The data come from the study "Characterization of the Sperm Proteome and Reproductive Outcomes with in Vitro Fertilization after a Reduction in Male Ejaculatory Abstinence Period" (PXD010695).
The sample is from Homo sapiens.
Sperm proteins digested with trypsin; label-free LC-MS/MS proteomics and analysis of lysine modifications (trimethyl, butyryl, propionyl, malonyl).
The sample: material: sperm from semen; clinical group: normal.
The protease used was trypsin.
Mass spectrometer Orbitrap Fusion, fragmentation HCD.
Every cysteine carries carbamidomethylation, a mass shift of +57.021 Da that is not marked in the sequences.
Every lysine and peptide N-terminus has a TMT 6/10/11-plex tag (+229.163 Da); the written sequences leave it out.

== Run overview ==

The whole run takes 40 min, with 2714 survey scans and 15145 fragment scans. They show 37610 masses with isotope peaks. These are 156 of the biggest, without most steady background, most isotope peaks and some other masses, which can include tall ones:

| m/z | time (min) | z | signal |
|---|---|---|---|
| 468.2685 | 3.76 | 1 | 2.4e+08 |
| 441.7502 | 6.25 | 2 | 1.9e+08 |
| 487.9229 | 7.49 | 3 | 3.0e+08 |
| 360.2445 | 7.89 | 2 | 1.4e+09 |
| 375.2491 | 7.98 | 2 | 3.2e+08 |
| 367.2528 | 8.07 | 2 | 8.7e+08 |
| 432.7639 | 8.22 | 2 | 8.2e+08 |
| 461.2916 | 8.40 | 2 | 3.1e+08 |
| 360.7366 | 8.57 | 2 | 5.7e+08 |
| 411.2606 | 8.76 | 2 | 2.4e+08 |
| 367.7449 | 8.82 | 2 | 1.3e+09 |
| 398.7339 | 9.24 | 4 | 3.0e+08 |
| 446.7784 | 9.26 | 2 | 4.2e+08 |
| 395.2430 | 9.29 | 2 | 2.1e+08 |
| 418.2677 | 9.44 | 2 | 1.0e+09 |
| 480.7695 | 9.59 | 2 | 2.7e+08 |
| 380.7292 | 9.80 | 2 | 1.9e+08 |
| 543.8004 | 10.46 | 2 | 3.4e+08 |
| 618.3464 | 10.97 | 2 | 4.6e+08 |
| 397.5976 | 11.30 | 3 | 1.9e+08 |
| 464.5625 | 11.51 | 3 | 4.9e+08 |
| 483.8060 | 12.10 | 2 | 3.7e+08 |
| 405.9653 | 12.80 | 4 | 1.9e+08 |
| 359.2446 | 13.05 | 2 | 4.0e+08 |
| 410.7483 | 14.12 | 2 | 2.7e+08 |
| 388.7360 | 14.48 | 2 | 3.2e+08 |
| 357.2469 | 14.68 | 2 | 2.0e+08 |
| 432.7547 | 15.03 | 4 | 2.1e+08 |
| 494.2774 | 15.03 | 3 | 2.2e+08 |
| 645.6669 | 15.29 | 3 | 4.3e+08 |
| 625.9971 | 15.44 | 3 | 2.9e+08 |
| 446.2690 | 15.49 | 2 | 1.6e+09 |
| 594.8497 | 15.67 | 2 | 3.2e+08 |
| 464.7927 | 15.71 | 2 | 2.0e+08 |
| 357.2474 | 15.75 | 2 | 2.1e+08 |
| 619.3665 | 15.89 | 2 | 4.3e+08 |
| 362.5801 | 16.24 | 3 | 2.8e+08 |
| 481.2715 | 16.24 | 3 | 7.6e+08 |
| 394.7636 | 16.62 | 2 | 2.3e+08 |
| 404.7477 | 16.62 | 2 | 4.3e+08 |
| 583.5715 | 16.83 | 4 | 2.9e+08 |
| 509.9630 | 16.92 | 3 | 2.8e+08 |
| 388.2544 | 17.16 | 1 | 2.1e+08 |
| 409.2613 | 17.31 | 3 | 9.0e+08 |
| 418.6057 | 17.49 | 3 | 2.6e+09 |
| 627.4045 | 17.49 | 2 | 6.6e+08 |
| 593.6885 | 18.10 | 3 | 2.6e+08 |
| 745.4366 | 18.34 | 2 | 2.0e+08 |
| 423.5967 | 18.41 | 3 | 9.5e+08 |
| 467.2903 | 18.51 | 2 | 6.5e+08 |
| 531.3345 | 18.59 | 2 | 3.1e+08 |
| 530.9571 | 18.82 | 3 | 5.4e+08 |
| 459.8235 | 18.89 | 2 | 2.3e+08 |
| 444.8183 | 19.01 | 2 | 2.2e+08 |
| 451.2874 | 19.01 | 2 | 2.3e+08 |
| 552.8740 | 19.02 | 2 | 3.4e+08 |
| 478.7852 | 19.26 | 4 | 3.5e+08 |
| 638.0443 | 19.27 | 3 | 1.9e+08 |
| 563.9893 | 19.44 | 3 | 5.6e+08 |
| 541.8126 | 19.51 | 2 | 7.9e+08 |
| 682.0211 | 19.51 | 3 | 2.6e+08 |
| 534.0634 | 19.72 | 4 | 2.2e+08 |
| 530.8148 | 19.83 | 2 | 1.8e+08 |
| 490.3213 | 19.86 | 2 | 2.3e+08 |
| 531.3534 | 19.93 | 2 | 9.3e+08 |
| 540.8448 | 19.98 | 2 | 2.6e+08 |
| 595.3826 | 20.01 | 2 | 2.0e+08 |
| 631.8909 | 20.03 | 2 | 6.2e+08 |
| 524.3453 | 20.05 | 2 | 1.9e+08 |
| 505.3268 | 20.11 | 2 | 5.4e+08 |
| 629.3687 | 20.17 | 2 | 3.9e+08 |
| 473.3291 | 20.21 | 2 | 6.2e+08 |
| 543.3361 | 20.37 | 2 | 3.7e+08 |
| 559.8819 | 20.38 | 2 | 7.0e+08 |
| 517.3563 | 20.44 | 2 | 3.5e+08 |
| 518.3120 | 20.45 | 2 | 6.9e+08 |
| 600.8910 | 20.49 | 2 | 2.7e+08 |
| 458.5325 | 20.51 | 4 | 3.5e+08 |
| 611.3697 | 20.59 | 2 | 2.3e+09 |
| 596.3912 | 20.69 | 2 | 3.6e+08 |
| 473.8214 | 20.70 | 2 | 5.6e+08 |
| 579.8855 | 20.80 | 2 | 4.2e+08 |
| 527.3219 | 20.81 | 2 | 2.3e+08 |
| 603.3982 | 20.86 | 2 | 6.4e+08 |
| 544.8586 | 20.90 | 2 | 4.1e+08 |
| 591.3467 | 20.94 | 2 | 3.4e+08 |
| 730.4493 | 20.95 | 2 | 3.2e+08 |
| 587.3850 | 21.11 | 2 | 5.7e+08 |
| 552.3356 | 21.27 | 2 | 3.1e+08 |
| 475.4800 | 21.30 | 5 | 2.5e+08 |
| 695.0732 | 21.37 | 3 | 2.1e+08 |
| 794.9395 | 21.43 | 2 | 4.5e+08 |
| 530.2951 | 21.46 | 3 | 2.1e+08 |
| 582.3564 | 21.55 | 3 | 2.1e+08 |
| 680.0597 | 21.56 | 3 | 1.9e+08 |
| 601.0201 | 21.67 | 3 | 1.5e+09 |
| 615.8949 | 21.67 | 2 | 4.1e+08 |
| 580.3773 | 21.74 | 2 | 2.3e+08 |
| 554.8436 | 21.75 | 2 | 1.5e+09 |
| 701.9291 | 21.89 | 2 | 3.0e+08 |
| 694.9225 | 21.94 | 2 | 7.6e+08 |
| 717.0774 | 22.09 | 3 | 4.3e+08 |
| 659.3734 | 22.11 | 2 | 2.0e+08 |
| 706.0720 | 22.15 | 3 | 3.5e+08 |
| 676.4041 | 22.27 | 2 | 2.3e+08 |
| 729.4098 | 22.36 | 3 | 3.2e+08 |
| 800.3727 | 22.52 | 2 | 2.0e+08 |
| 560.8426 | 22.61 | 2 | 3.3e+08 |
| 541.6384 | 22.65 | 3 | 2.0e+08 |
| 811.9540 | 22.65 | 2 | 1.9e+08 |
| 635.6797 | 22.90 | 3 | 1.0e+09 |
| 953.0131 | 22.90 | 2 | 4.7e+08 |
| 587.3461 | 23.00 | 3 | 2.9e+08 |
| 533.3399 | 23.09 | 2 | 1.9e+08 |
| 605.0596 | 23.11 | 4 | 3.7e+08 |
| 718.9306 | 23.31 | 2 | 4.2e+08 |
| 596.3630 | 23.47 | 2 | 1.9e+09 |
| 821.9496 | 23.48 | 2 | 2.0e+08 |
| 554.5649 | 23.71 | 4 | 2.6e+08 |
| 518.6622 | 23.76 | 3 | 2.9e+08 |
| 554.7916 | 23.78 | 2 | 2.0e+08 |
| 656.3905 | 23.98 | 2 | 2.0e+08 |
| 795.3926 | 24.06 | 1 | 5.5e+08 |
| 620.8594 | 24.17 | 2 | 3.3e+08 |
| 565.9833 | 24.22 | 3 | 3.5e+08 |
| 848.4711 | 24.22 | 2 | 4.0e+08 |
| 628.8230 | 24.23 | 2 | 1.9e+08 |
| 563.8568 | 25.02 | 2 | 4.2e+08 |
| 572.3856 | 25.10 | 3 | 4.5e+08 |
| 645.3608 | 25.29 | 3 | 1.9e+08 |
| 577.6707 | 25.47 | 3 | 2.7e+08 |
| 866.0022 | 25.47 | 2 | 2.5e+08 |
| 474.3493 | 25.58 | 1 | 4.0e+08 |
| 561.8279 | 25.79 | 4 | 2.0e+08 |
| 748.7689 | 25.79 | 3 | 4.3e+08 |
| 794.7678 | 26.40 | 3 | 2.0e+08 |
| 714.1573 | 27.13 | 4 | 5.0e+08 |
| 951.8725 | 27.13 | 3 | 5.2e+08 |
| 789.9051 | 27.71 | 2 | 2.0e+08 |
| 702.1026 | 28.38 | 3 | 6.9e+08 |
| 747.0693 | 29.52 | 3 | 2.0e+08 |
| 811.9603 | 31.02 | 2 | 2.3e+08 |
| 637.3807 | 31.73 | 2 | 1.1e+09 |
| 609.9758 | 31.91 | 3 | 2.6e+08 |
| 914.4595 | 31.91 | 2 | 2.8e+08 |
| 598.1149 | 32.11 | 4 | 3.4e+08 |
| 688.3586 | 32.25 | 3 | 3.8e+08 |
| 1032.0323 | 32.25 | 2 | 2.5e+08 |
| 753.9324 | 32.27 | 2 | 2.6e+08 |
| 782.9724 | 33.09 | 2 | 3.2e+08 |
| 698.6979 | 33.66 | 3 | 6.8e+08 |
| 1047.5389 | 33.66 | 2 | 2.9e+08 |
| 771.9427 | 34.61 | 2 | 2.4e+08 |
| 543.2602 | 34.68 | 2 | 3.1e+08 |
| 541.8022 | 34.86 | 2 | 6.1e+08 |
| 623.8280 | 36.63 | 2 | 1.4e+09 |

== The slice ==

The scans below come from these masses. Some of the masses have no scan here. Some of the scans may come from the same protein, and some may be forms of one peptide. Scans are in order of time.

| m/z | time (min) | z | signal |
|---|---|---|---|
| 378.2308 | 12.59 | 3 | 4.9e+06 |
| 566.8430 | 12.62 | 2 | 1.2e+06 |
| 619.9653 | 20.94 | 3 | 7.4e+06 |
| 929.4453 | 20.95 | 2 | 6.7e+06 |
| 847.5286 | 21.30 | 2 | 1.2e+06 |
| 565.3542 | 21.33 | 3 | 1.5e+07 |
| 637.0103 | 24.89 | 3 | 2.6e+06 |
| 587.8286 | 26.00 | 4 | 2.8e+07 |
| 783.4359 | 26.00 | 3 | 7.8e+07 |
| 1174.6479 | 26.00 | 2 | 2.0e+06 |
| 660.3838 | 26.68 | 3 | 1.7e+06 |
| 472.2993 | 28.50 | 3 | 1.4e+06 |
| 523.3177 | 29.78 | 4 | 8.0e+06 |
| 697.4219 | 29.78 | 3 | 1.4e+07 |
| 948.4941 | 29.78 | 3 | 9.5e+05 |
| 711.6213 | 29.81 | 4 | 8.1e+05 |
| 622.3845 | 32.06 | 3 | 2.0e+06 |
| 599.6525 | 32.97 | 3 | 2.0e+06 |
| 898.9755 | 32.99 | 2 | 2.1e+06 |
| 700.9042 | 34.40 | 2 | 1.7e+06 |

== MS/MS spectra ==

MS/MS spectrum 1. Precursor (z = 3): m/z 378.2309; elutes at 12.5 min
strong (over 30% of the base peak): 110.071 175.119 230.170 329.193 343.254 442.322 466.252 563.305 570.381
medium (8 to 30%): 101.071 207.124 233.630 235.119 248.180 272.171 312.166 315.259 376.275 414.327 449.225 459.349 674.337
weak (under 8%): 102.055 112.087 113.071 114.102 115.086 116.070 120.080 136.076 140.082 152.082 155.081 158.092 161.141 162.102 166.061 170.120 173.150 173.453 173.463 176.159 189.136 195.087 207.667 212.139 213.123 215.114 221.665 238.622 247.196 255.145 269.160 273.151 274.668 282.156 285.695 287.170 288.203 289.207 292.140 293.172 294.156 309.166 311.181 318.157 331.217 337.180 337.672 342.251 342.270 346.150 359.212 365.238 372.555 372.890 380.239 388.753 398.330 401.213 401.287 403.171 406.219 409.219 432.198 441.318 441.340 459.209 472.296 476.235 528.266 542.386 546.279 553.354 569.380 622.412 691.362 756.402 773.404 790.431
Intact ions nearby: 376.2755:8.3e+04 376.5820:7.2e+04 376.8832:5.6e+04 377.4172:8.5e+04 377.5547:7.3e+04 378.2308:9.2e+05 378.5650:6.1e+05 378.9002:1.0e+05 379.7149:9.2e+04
Annotation: 175.119 = y1 +R | 272.171 = y2 +P | 329.193 = y3 +G | 466.252 = y4 +H | 233.630 = y4²⁺ | 563.305 = y5 +P | 282.156 = y5²⁺ | 691.362 = y6 +Q | 790.431 = y7 +V | 343.254 = b1 +L | 442.322 = b2 +V | 570.381 = b3 +Q | 158.092 = y1-NH3 | 255.145 = y2-NH3 | 311.181 = y3-H2O | 312.166 = y3-NH3 | 449.225 = y4-NH3 | 546.279 = y5-NH3 | 674.337 = y6-NH3 | 337.672 = y6-NH3²⁺ | 773.404 = y7-NH3 | 553.354 = b3-NH3 | 315.259 = a1 | 414.327 = a2 | 542.386 = a3 | 372.555 = parent-NH3³⁺ | 155.081 = internal-GP | 195.087 = internal-HG | 207.124 = internal-PH-CO | 235.119 = internal-PH | 292.140 = internal-PHG | 101.071 = immonium Q | 110.071 = immonium H | 112.087 = immonium R-NH3 | 230.170 = whole tag | 372.890 = parent-NH3³⁺ M+1
Best match: LVQPHGPR
ID confidence: 0.99
From: Diamine oxidase [copper-containing] (AOC1, P19801)

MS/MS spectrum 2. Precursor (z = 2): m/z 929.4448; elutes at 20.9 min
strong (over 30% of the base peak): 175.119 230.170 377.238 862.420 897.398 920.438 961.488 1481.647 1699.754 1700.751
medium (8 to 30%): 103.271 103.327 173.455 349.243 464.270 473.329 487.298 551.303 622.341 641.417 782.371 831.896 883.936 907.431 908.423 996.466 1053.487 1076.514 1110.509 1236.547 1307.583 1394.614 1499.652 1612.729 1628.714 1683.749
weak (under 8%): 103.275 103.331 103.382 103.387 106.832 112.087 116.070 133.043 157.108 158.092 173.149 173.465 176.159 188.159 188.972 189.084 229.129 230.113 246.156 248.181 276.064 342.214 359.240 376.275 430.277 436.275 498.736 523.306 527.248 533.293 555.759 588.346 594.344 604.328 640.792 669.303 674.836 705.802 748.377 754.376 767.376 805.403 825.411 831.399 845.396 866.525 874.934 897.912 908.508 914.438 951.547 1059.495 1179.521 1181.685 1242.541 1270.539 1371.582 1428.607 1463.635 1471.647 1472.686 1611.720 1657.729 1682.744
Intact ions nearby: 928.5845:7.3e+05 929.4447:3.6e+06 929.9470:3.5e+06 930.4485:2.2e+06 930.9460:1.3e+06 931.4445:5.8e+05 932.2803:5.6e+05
Annotation: 175.119 = y1 +R | 246.156 = y2 +A | 359.240 = y3 +L | 430.277 = y4 +A | 487.298 = y5 +G | 588.346 = y6 +T | 748.377 = y7 +C | 805.403 = y8 +G | 862.420 = y9 +G | 961.488 = y10 +V | 1076.514 = y11 +D | 1236.547 = y12 +C | 1307.583 = y13 +A | 1394.614 = y14 +S | 1481.647 = y15 +S | 377.238 = b1 +F | 464.270 = b2 +S | 551.303 = b3 +S | 622.341 = b4 +A | 782.371 = b5 +C | 897.398 = b6 +D | 996.466 = b7 +V | 1053.487 = b8 +G | 1110.509 = b9 +G | 1270.539 = b10 +C | 1371.582 = b11 +T | 1428.607 = b12 +G | 1499.652 = b13 +A | 1612.729 = b14 +L | 157.108 = y1-H2O | 158.092 = y1-NH3 | 229.129 = y2-NH3 | 342.214 = y3-NH3 | 845.396 = y9-NH3 | 1059.495 = y11-NH3 | 1463.635 = y15-H2O | 533.293 = b3-H2O | 604.328 = b4-H2O | 349.243 = a1 | 436.275 = a2 | 523.306 = a3 | 594.344 = a4 | 754.376 = a5 | 1242.541 = a10 | 1471.647 = a13 | 920.438 = parent-H2O²⁺ | 230.113 = internal-TGA | 276.064 = internal-CD | 112.087 = immonium R-NH3 | 133.043 = immonium C(cam) | 230.170 = whole tag
Best match: FSSACDVGGCTGALAR
ID confidence: 0.99
From: Probable bifunctional dTTP/UTP pyrophosphatase/methyltransferase protein (ASMTL, O95671)

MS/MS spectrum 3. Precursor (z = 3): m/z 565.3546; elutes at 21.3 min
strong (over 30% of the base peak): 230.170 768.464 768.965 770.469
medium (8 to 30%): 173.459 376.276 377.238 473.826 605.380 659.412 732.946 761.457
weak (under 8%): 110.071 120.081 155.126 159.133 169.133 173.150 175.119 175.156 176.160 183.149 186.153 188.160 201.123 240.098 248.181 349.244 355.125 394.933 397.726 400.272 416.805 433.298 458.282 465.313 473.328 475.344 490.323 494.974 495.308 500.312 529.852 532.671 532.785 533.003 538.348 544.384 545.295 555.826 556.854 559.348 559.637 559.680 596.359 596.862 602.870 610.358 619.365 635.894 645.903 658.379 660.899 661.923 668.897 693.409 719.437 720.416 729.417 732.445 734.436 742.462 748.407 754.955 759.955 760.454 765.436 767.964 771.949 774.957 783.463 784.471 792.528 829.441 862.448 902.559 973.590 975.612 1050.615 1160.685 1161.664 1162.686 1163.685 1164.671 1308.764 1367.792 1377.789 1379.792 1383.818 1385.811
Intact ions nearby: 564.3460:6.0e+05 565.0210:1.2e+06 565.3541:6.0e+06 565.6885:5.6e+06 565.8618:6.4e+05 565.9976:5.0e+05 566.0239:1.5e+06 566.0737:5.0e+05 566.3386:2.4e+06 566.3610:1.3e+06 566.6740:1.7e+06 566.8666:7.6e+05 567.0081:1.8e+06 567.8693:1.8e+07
Annotation: 376.276 = y1 +K | 475.344 = y2 +V | 416.805 = y3²⁺ +K | 473.826 = y4²⁺ +N | 538.348 = y5²⁺ +E | 602.870 = y6²⁺ +E | 659.412 = y7²⁺ +L | 377.238 = b1 +F | 490.323 = b2 +L | 619.365 = b3 +E | 748.407 = b4 +E | 862.448 = b5 +N | 610.358 = b6²⁺ +K | 465.313 = y4-NH3²⁺ | 349.244 = a1 | 720.416 = a4 | 559.348 = parent-H2O³⁺ | 559.680 = parent-NH3³⁺ | 120.081 = immonium F | 230.170 = whole tag
Best match: FLEENKVK
ID confidence: 0.99
From: Arfaptin-1 (ARFIP1, P53367)

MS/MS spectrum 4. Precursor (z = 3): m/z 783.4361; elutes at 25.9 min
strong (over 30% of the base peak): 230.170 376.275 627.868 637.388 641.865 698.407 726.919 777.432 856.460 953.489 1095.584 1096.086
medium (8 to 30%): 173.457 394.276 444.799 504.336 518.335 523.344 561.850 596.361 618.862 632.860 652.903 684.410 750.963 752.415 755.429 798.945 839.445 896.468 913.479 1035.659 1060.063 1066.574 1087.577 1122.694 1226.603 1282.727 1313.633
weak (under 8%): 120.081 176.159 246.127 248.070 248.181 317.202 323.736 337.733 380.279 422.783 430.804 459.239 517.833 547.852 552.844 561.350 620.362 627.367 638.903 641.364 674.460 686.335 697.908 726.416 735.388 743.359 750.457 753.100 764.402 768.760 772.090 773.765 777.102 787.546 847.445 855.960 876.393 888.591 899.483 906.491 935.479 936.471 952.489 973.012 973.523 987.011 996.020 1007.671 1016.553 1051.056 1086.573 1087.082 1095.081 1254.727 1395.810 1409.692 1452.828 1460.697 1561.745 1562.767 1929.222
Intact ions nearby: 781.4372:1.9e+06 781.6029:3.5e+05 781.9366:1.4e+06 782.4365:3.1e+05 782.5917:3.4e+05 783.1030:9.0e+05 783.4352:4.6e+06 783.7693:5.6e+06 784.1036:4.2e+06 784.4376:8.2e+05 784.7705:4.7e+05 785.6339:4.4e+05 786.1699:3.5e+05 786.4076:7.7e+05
Annotation: 376.275 = y1 +K | 523.344 = y2 +F | 637.388 = y3 +N | 752.415 = y4 +D | 839.445 = y5 +S | 896.468 = y6 +G | 953.489 = y7 +G | 1066.574 = y8 +L | 1226.603 = y9 +C | 1313.633 = y10 +S | 1460.697 = y11 +F | 1561.745 = y12 +T | 1016.553 = y14²⁺ +KL | 317.202 = b1 +S | 674.460 = b2 +K | 337.733 = b2²⁺ | 787.546 = b3 +L | 394.276 = b3²⁺ | 888.591 = b4 +T | 444.799 = b4²⁺ | 1035.659 = b5 +F | 518.335 = b5²⁺ | 1122.694 = b6 +S | 561.850 = b6²⁺ | 1282.727 = b7 +C | 641.865 = b7²⁺ | 1395.810 = b8 +L | 698.407 = b8²⁺ | 1452.828 = b9 +G | 726.919 = b9²⁺ | 755.429 = b10²⁺ +G | 798.945 = b11²⁺ +S | 856.460 = b12²⁺ +D | 913.479 = b13²⁺ +N | 987.011 = b14²⁺ +F | 620.362 = y3-NH3 | 735.388 = y4-NH3 | 935.479 = y7-H2O | 936.471 = y7-NH3 | 552.844 = b6-H2O²⁺ | 632.860 = b7-H2O²⁺ | 847.445 = b12-H2O²⁺ | 1007.671 = a5 | 1254.727 = a7 | 777.432 = parent-H2O³⁺ | 248.070 = internal-SC | 120.081 = immonium F | 230.170 = whole tag
Best match: SKLTFSCLGGSDNFK
ID confidence: 0.99
From: Prostaglandin E synthase 3 (PTGES3, Q15185)

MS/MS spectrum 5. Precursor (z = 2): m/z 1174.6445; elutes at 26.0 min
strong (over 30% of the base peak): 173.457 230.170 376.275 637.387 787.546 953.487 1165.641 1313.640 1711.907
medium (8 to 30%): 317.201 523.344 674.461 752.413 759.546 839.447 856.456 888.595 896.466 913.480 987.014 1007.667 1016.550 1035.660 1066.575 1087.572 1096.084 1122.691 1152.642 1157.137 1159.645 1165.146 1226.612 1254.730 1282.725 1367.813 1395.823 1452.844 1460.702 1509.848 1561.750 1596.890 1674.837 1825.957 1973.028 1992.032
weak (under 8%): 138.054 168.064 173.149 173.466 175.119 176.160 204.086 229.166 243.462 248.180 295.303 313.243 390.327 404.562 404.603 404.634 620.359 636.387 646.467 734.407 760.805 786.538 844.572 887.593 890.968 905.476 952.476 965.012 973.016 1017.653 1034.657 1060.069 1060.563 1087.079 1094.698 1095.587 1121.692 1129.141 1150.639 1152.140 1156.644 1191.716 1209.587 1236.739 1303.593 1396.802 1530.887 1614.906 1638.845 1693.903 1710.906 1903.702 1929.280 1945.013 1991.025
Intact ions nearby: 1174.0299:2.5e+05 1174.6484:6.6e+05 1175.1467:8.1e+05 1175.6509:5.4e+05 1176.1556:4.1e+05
Same neutral mass as scan 4, in a different charge state and at about the same time. Recurring here: that scan's y6, y7, y8, y9, y10, y11, y12 and y14²⁺.
Annotation: 376.275 = y1 +K | 523.344 = y2 +F | 637.387 = y3 +N | 752.413 = y4 +D | 839.447 = y5 +S | 896.466 = y6 +G | 953.487 = y7 +G | 1066.575 = y8 +L | 1226.612 = y9 +C | 1313.640 = y10 +S | 1460.702 = y11 +F | 1561.750 = y12 +T | 1674.837 = y13 +L | 1016.550 = y14²⁺ +K | 317.201 = b1 +S | 674.461 = b2 +K | 787.546 = b3 +L | 888.595 = b4 +T | 1035.660 = b5 +F | 1122.691 = b6 +S | 1282.725 = b7 +C | 1452.844 = b9 +LG | 1509.848 = b10 +G | 1596.890 = b11 +S | 1711.907 = b12 +D | 856.456 = b12²⁺ | 1825.957 = b13 +N | 913.480 = b13²⁺ | 1973.028 = b14 +F | 987.014 = b14²⁺ | 620.359 = y3-NH3 | 734.407 = y4-H2O | 1209.587 = y9-NH3 | 1017.653 = b5-H2O | 1693.903 = b12-H2O | 646.467 = a2 | 759.546 = a3 | 1007.667 = a5 | 1094.698 = a6 | 1254.730 = a7 | 1165.641 = parent-H2O²⁺ | 230.170 = whole tag
Best match: SKLTFSCLGGSDNFK
ID confidence: 0.99
From: Prostaglandin E synthase 3 (PTGES3, Q15185)

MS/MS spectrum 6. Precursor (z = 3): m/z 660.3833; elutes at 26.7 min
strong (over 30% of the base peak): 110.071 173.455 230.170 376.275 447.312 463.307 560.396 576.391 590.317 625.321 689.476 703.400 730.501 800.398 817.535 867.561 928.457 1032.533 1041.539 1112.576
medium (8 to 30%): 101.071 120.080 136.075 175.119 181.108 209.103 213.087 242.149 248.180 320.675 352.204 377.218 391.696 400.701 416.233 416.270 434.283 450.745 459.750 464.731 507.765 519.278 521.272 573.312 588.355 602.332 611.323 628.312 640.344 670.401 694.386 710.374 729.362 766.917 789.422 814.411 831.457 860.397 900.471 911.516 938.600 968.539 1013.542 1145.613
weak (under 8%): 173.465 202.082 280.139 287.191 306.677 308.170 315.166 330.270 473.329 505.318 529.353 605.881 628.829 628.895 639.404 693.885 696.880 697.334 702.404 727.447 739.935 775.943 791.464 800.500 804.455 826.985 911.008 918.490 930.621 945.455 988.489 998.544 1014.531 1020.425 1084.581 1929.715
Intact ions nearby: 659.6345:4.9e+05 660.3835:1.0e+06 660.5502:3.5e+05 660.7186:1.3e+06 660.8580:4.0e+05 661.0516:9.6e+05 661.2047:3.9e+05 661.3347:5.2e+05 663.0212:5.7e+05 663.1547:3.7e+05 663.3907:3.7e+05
Annotation: 376.275 = y1 +K | 447.312 = y2 +A | 560.396 = y3 +L | 730.501 = y5 +AV | 867.561 = y6 +H | 434.283 = y6²⁺ | 938.600 = y7 +A | 287.191 = b1 +G | 628.312 = b4 +PED | 729.362 = b5 +T | 800.398 = b6 +A | 928.457 = b7 +Q | 1041.539 = b8 +L | 1112.576 = b9 +A | 625.321 = b10²⁺ +H | 710.374 = b12²⁺ +AV | 766.917 = b13²⁺ +L | 1013.542 = a8 | 1084.581 = a9 | 181.108 = internal-AH-CO | 209.103 = internal-AH | 242.149 = internal-QL | 280.139 = internal-AHA | 308.170 = internal-HAV | 101.071 = immonium Q | 110.071 = immonium H | 230.170 = whole tag
Best match: GPEDTAQLAHAVLAK
ID confidence: 0.98
From: Syntaxin-binding protein 2 (STXBP2, Q15833)
Looks chimeric with: TTLDEATCYEYMVR (3+), giving 175.119 = y1 | 697.334 = y5 | 789.422 = b5 | 860.397 = y6 | 1020.425 = y7

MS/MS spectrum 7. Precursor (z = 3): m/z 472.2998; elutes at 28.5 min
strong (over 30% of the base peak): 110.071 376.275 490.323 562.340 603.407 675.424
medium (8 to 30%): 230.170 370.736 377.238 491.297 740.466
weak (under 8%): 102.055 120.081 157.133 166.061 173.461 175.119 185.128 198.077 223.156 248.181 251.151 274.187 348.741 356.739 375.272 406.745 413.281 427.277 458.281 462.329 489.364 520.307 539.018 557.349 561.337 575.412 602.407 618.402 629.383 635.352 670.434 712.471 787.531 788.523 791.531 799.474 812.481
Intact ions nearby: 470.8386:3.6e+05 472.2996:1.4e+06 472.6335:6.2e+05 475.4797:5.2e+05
Annotation: 376.275 = y1 +K | 491.297 = y2 +D | 562.340 = y3 +A | 675.424 = y4 +L | 812.481 = y5 +H | 406.745 = y5²⁺ | 377.238 = b1 +F | 490.323 = b2 +L | 603.407 = b3 +L | 740.466 = b4 +H | 370.736 = b4²⁺ | 427.277 = b5²⁺ +L | 520.307 = b7²⁺ +AD | 462.329 = a2 | 575.412 = a3 | 712.471 = a4 | 157.133 = internal-LA-CO | 185.128 = internal-LA | 223.156 = internal-LH-CO | 251.151 = internal-LH | 110.071 = immonium H | 120.081 = immonium F | 230.170 = whole tag
Best match: FLLHLADK
ID confidence: 0.99
From: NEDD4-binding protein 1 (N4BP1, O75113)

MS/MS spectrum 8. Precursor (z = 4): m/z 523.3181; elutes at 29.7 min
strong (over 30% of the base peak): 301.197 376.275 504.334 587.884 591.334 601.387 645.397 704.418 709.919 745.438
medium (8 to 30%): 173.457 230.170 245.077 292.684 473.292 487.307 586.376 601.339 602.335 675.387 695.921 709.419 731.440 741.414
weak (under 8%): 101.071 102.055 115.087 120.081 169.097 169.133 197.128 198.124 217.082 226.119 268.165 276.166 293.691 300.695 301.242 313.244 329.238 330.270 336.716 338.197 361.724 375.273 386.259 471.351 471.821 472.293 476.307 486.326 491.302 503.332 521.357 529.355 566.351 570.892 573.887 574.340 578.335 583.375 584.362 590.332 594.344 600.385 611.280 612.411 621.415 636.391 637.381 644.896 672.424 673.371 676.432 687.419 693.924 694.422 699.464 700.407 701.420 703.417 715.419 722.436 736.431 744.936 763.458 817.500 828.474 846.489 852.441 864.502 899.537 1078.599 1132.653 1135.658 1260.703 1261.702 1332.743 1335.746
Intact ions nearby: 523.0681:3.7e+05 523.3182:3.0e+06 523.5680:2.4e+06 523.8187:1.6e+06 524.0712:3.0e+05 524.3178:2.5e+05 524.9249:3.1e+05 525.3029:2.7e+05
Annotation: 376.275 = y1 +K | 504.334 = y2 +Q | 601.387 = y3 +P | 301.197 = y3²⁺ | 672.424 = y4 +A | 336.716 = y4²⁺ | 637.381 = y7²⁺ +KDE | 693.924 = y8²⁺ +L | 329.238 = b1 +V | 476.307 = b2 +F | 591.334 = b3 +D | 704.418 = b4 +L | 817.500 = b5 +L | 587.884 = b6²⁺ +K | 645.397 = b7²⁺ +D | 709.919 = b8²⁺ +E | 745.438 = b9²⁺ +A | 486.326 = y2-H2O | 487.307 = y2-NH3 | 583.375 = y3-H2O | 584.362 = y3-NH3 | 292.684 = y3-NH3²⁺ | 636.391 = b7-H2O²⁺ | 736.431 = b9-H2O²⁺ | 301.242 = a1 | 169.097 = internal-AP | 198.124 = internal-PQ-CO | 217.082 = internal-DE-CO | 226.119 = internal-PQ | 245.077 = internal-DE | 471.351 = internal-LK | 473.292 = internal-KD | 586.376 = internal-LKD | 602.335 = internal-KDE | 673.371 = internal-KDEA | 699.464 = internal-DLLK | 715.419 = internal-LKDE | 101.071 = immonium Q | 102.055 = immonium E | 120.081 = immonium F | 230.170 = whole tag | 694.422 = y8²⁺ M+1
Best match: VFDLLKDEAPQK
ID confidence: 0.99
From: Probable bifunctional dTTP/UTP pyrophosphatase/methyltransferase protein (ASMTL, O95671)

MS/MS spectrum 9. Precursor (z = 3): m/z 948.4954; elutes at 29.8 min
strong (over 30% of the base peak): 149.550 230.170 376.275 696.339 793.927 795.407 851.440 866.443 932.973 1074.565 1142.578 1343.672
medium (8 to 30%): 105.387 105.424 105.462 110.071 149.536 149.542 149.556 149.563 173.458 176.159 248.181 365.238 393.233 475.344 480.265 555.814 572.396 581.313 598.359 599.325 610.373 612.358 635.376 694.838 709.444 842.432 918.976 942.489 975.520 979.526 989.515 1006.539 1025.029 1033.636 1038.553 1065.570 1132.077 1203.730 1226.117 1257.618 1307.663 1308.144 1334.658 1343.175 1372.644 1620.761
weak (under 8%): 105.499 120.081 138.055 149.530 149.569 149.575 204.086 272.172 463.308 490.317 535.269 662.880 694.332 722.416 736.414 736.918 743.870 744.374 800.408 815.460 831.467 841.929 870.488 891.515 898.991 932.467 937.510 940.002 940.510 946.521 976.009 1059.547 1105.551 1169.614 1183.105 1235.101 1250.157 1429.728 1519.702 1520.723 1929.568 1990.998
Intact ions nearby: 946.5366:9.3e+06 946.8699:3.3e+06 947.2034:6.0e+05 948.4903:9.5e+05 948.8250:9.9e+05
Annotation: 376.275 = y1 +K | 475.344 = y2 +V | 635.376 = y3 +C | 795.407 = y4 +C | 866.443 = y5 +A | 979.526 = y6 +I | 1257.618 = y8 +DY | 1372.644 = y9 +D | 1519.702 = y10 +F | 1620.761 = y11 +T | 1074.565 = y14²⁺ +GKI | 1132.077 = y15²⁺ +N[+0.9840] | 1226.117 = y17²⁺ +ST | 393.233 = b1 +Y | 480.265 = b2 +S | 581.313 = b3 +T | 696.339 = b4 +N[+0.9840] | 555.814 = b6²⁺ +GK | 612.358 = b7²⁺ +I | 662.880 = b8²⁺ +T | 736.414 = b9²⁺ +F | 793.927 = b10²⁺ +D | 851.440 = b11²⁺ +D | 932.973 = b12²⁺ +Y | 989.515 = b13²⁺ +I | 1025.029 = b14²⁺ +A | 1065.570 = y14-H2O²⁺ | 842.432 = b11-H2O²⁺ | 365.238 = a1 | 942.489 = parent-H2O³⁺ | 572.396 = internal-KIT | 120.081 = immonium F | 230.170 = whole tag | 736.918 = b9²⁺ M+1
Best match: YSTN[+0.9840]GKITFDDYIACCVK
ID confidence: 0.99
From: Sorcin (SRI, P30626)

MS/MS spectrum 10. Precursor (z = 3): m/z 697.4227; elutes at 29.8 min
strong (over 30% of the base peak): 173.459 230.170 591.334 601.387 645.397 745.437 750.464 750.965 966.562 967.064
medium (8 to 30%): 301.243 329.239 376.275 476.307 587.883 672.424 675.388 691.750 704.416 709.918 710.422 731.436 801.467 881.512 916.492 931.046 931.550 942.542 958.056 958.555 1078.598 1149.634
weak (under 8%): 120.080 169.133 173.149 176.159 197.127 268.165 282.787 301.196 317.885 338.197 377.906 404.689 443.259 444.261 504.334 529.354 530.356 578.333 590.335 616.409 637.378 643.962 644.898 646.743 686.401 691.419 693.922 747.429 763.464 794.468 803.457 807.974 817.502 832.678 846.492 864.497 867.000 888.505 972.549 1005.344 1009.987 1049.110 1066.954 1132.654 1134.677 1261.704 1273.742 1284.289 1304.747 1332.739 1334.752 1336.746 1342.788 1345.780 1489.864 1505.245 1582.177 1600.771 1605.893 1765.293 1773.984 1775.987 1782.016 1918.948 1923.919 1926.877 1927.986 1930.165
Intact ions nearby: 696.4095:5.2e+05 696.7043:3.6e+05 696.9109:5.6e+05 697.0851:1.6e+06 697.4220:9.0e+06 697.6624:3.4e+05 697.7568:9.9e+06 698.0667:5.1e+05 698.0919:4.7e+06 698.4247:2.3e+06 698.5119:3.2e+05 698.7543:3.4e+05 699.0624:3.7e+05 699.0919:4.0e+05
Same neutral mass as scan 8, at another charge and at about the same time. Shared peaks include scan 8's b9²⁺, y1, y2, y3, y3²⁺, y4, y7²⁺ and y8²⁺.
Annotation: 376.275 = y1 +K | 504.334 = y2 +Q | 601.387 = y3 +P | 301.196 = y3²⁺ | 672.424 = y4 +A | 801.467 = y5 +E | 916.492 = y6 +D | 1273.742 = y7 +K | 637.378 = y7²⁺ | 693.922 = y8²⁺ +L | 750.464 = y9²⁺ +L | 807.974 = y10²⁺ +D | 881.512 = y11²⁺ +F | 329.239 = b1 +V | 476.307 = b2 +F | 591.334 = b3 +D | 704.416 = b4 +L | 817.502 = b5 +L | 587.883 = b6²⁺ +K | 645.397 = b7²⁺ +D | 709.918 = b8²⁺ +E | 1489.864 = b9 +A | 745.437 = b9²⁺ | 686.401 = b4-H2O | 301.243 = a1 | 691.419 = parent-H2O³⁺ | 691.750 = parent-NH3³⁺ | 120.080 = immonium F | 230.170 = whole tag | 710.422 = b8²⁺ M+1 | 750.965 = y9²⁺ M+1
Best match: VFDLLKDEAPQK
ID confidence: 0.99
From: Probable bifunctional dTTP/UTP pyrophosphatase/methyltransferase protein (ASMTL, O95671)

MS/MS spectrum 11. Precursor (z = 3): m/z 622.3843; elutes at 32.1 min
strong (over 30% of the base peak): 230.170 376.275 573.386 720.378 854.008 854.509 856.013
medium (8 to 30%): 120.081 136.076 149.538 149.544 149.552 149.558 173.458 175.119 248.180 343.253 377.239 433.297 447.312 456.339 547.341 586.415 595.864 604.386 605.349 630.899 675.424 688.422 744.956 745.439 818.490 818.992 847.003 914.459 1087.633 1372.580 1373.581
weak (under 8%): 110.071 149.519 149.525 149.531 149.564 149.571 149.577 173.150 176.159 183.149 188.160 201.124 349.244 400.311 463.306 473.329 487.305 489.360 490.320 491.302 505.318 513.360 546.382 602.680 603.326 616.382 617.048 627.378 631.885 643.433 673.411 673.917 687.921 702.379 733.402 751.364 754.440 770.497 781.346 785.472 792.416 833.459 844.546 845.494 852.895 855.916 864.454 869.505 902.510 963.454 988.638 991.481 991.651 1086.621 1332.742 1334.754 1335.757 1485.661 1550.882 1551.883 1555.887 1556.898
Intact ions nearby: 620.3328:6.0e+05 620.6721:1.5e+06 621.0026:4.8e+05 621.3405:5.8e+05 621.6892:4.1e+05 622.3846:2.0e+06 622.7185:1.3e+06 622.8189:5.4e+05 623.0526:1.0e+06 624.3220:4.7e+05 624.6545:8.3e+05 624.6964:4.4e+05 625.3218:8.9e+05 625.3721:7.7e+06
Annotation: 376.275 = y1 +K | 491.302 = y2 +D | 604.386 = y3 +L | 675.424 = y4 +A | 573.386 = y6²⁺ +LK | 630.899 = y7²⁺ +D | 744.956 = y9²⁺ +LD | 377.239 = b1 +F | 490.320 = b2 +L | 605.349 = b3 +D | 720.378 = b4 +D | 833.459 = b5 +L | 595.864 = b6²⁺ +K | 687.921 = b8²⁺ +AL | 745.439 = b9²⁺ +D | 349.244 = a1 | 616.382 = parent-H2O³⁺ | 120.081 = immonium F | 230.170 = whole tag
Best match: FLDDLKALDK
ID confidence: 0.99
From: Syntaxin-binding protein 2 (STXBP2, Q15833)

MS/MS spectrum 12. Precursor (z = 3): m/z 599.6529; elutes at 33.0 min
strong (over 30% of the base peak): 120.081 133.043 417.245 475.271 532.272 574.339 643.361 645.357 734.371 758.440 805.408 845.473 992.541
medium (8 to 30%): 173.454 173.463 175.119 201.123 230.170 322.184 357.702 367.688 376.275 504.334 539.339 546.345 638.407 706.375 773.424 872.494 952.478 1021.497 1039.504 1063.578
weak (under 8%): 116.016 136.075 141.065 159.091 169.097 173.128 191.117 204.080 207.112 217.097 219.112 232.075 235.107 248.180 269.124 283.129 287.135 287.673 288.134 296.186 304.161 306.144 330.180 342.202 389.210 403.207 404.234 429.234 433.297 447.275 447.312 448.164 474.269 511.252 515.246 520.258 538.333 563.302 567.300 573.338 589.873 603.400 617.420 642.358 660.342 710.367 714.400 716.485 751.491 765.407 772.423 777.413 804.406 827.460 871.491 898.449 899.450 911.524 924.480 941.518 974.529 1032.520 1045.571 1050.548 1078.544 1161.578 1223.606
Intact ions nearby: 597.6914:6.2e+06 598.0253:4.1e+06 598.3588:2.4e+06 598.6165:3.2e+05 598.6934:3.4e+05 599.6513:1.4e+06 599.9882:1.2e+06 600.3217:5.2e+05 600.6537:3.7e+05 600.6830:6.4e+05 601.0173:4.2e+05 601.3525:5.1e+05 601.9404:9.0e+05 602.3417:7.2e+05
Annotation: 175.119 = y1 +R | 304.161 = y2 +E | 417.245 = y3 +I | 532.272 = y4 +D | 645.357 = y5 +L | 758.440 = y6 +L | 845.473 = y7 +S | 992.541 = y8 +F | 1063.578 = y9 +A | 1223.606 = y10 +C | 404.234 = b2 +SS | 475.271 = b3 +A | 574.339 = b4 +V | 734.371 = b5 +C | 805.408 = b6 +A | 952.478 = b7 +F | 1039.504 = b8 +S | 287.135 = y2-NH3 | 515.246 = y4-NH3 | 827.460 = y7-H2O | 974.529 = y8-H2O | 1045.571 = y9-H2O | 1021.497 = b8-H2O | 447.275 = a3 | 546.345 = a4 | 706.375 = a5 | 777.413 = a6 | 924.480 = a7 | 173.128 = internal-SL-CO | 191.117 = internal-AF-CO | 201.123 = internal-SL | 204.080 = internal-CA-CO | 207.112 = internal-FS-CO | 217.097 = internal-FS-H2O | 219.112 = internal-AF | 232.075 = internal-CA | 235.107 = internal-FS | 288.134 = internal-AFS-H2O | 306.144 = internal-AFS | 342.202 = internal-LLD | 429.234 = internal-SLLD | 120.081 = immonium F | 133.043 = immonium C(cam) | 230.170 = whole tag
Best match: SSAVCAFSLLDIER
ID confidence: 0.99
From: Semaphorin-4A (SEMA4A, Q9H3S1)

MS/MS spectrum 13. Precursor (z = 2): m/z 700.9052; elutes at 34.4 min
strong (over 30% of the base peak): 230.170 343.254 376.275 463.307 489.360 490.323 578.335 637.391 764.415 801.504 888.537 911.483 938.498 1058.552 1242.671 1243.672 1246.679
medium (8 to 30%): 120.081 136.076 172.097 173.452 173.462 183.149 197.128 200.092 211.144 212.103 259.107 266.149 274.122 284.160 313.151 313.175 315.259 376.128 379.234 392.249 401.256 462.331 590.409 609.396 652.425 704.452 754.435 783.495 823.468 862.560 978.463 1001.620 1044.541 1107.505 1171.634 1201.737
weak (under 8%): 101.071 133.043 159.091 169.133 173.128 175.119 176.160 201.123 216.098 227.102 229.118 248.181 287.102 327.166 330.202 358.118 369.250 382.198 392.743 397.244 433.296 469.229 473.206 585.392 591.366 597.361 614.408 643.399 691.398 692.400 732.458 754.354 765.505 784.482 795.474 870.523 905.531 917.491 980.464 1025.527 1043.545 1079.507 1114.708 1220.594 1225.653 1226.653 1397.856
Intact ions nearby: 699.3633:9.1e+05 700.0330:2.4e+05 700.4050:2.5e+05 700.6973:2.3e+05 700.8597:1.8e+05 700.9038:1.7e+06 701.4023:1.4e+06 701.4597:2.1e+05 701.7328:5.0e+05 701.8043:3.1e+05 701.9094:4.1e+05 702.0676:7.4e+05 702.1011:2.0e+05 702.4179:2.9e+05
Annotation: 376.275 = y1 +K | 463.307 = y2 +S | 578.335 = y3 +N[+0.9840] | 764.415 = y4 +W | 911.483 = y5 +F | 1058.552 = y6 +F | 343.254 = b1 +L | 490.323 = b2 +F | 637.391 = b3 +F | 823.468 = b4 +W | 938.498 = b5 +N[+0.9840] | 1025.527 = b6 +S | 315.259 = a1 | 462.331 = a2 | 609.396 = a3 | 795.474 = a4 | 120.081 = immonium F | 159.091 = immonium W | 230.170 = whole tag
Best match: LFFWN[+0.9840]SK
ID confidence: 0.99
From: Cytoplasmic aconitate hydratase (ACO1, P21399)

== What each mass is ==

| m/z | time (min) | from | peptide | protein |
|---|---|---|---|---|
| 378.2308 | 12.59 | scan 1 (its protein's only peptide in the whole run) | LVQPHGPR | AOC1 (rests on one peptide) |
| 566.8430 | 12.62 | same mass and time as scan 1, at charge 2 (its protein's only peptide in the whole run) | LVQPHGPR | AOC1 (rests on one peptide) |
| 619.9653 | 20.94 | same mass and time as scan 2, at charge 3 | FSSACDVGGCTGALAR | ASMTL |
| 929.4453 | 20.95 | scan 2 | FSSACDVGGCTGALAR | ASMTL |
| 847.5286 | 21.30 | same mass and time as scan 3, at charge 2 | FLEENKVK | ARFIP1 |
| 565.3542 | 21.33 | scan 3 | FLEENKVK | ARFIP1 |
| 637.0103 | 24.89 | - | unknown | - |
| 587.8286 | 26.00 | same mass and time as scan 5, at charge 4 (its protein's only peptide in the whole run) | SKLTFSCLGGSDNFK | PTGES3 (rests on one peptide) |
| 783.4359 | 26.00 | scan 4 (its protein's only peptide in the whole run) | SKLTFSCLGGSDNFK | PTGES3 (rests on one peptide) |
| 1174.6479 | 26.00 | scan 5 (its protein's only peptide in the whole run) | SKLTFSCLGGSDNFK | PTGES3 (rests on one peptide) |
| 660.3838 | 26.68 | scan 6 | GPEDTAQLAHAVLAK | STXBP2 |
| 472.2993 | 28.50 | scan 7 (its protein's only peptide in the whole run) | FLLHLADK | N4BP1 (rests on one peptide) |
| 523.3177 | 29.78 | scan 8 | VFDLLKDEAPQK | ASMTL |
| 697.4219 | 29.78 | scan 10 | VFDLLKDEAPQK | ASMTL |
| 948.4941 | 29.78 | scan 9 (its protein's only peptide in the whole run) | YSTN[+0.9840]GKITFDDYIACCVK | SRI (rests on one peptide) |
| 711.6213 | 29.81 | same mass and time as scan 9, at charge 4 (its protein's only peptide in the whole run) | YSTN[+0.9840]GKITFDDYIACCVK | SRI (rests on one peptide) |
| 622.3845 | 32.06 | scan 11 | FLDDLKALDK | STXBP2 |
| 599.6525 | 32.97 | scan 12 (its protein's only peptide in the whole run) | SSAVCAFSLLDIER | SEMA4A (rests on one peptide) |
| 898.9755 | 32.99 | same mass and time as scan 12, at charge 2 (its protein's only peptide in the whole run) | SSAVCAFSLLDIER | SEMA4A (rests on one peptide) |
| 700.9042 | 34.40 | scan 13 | LFFWN[+0.9840]SK | ACO1 |

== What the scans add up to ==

- Scans 2, 8 and 10: 2 peptides of Probable bifunctional dTTP/UTP pyrophosphatase/methyltransferase protein (ASMTL, O95671). These scans cover residues 309-320 and 452-467 of its 621 residues.
- Scans 6 and 11: 2 peptides of Syntaxin-binding protein 2 (STXBP2, Q15833). These scans cover residues 194-208 and 576-585 of its 593 residues.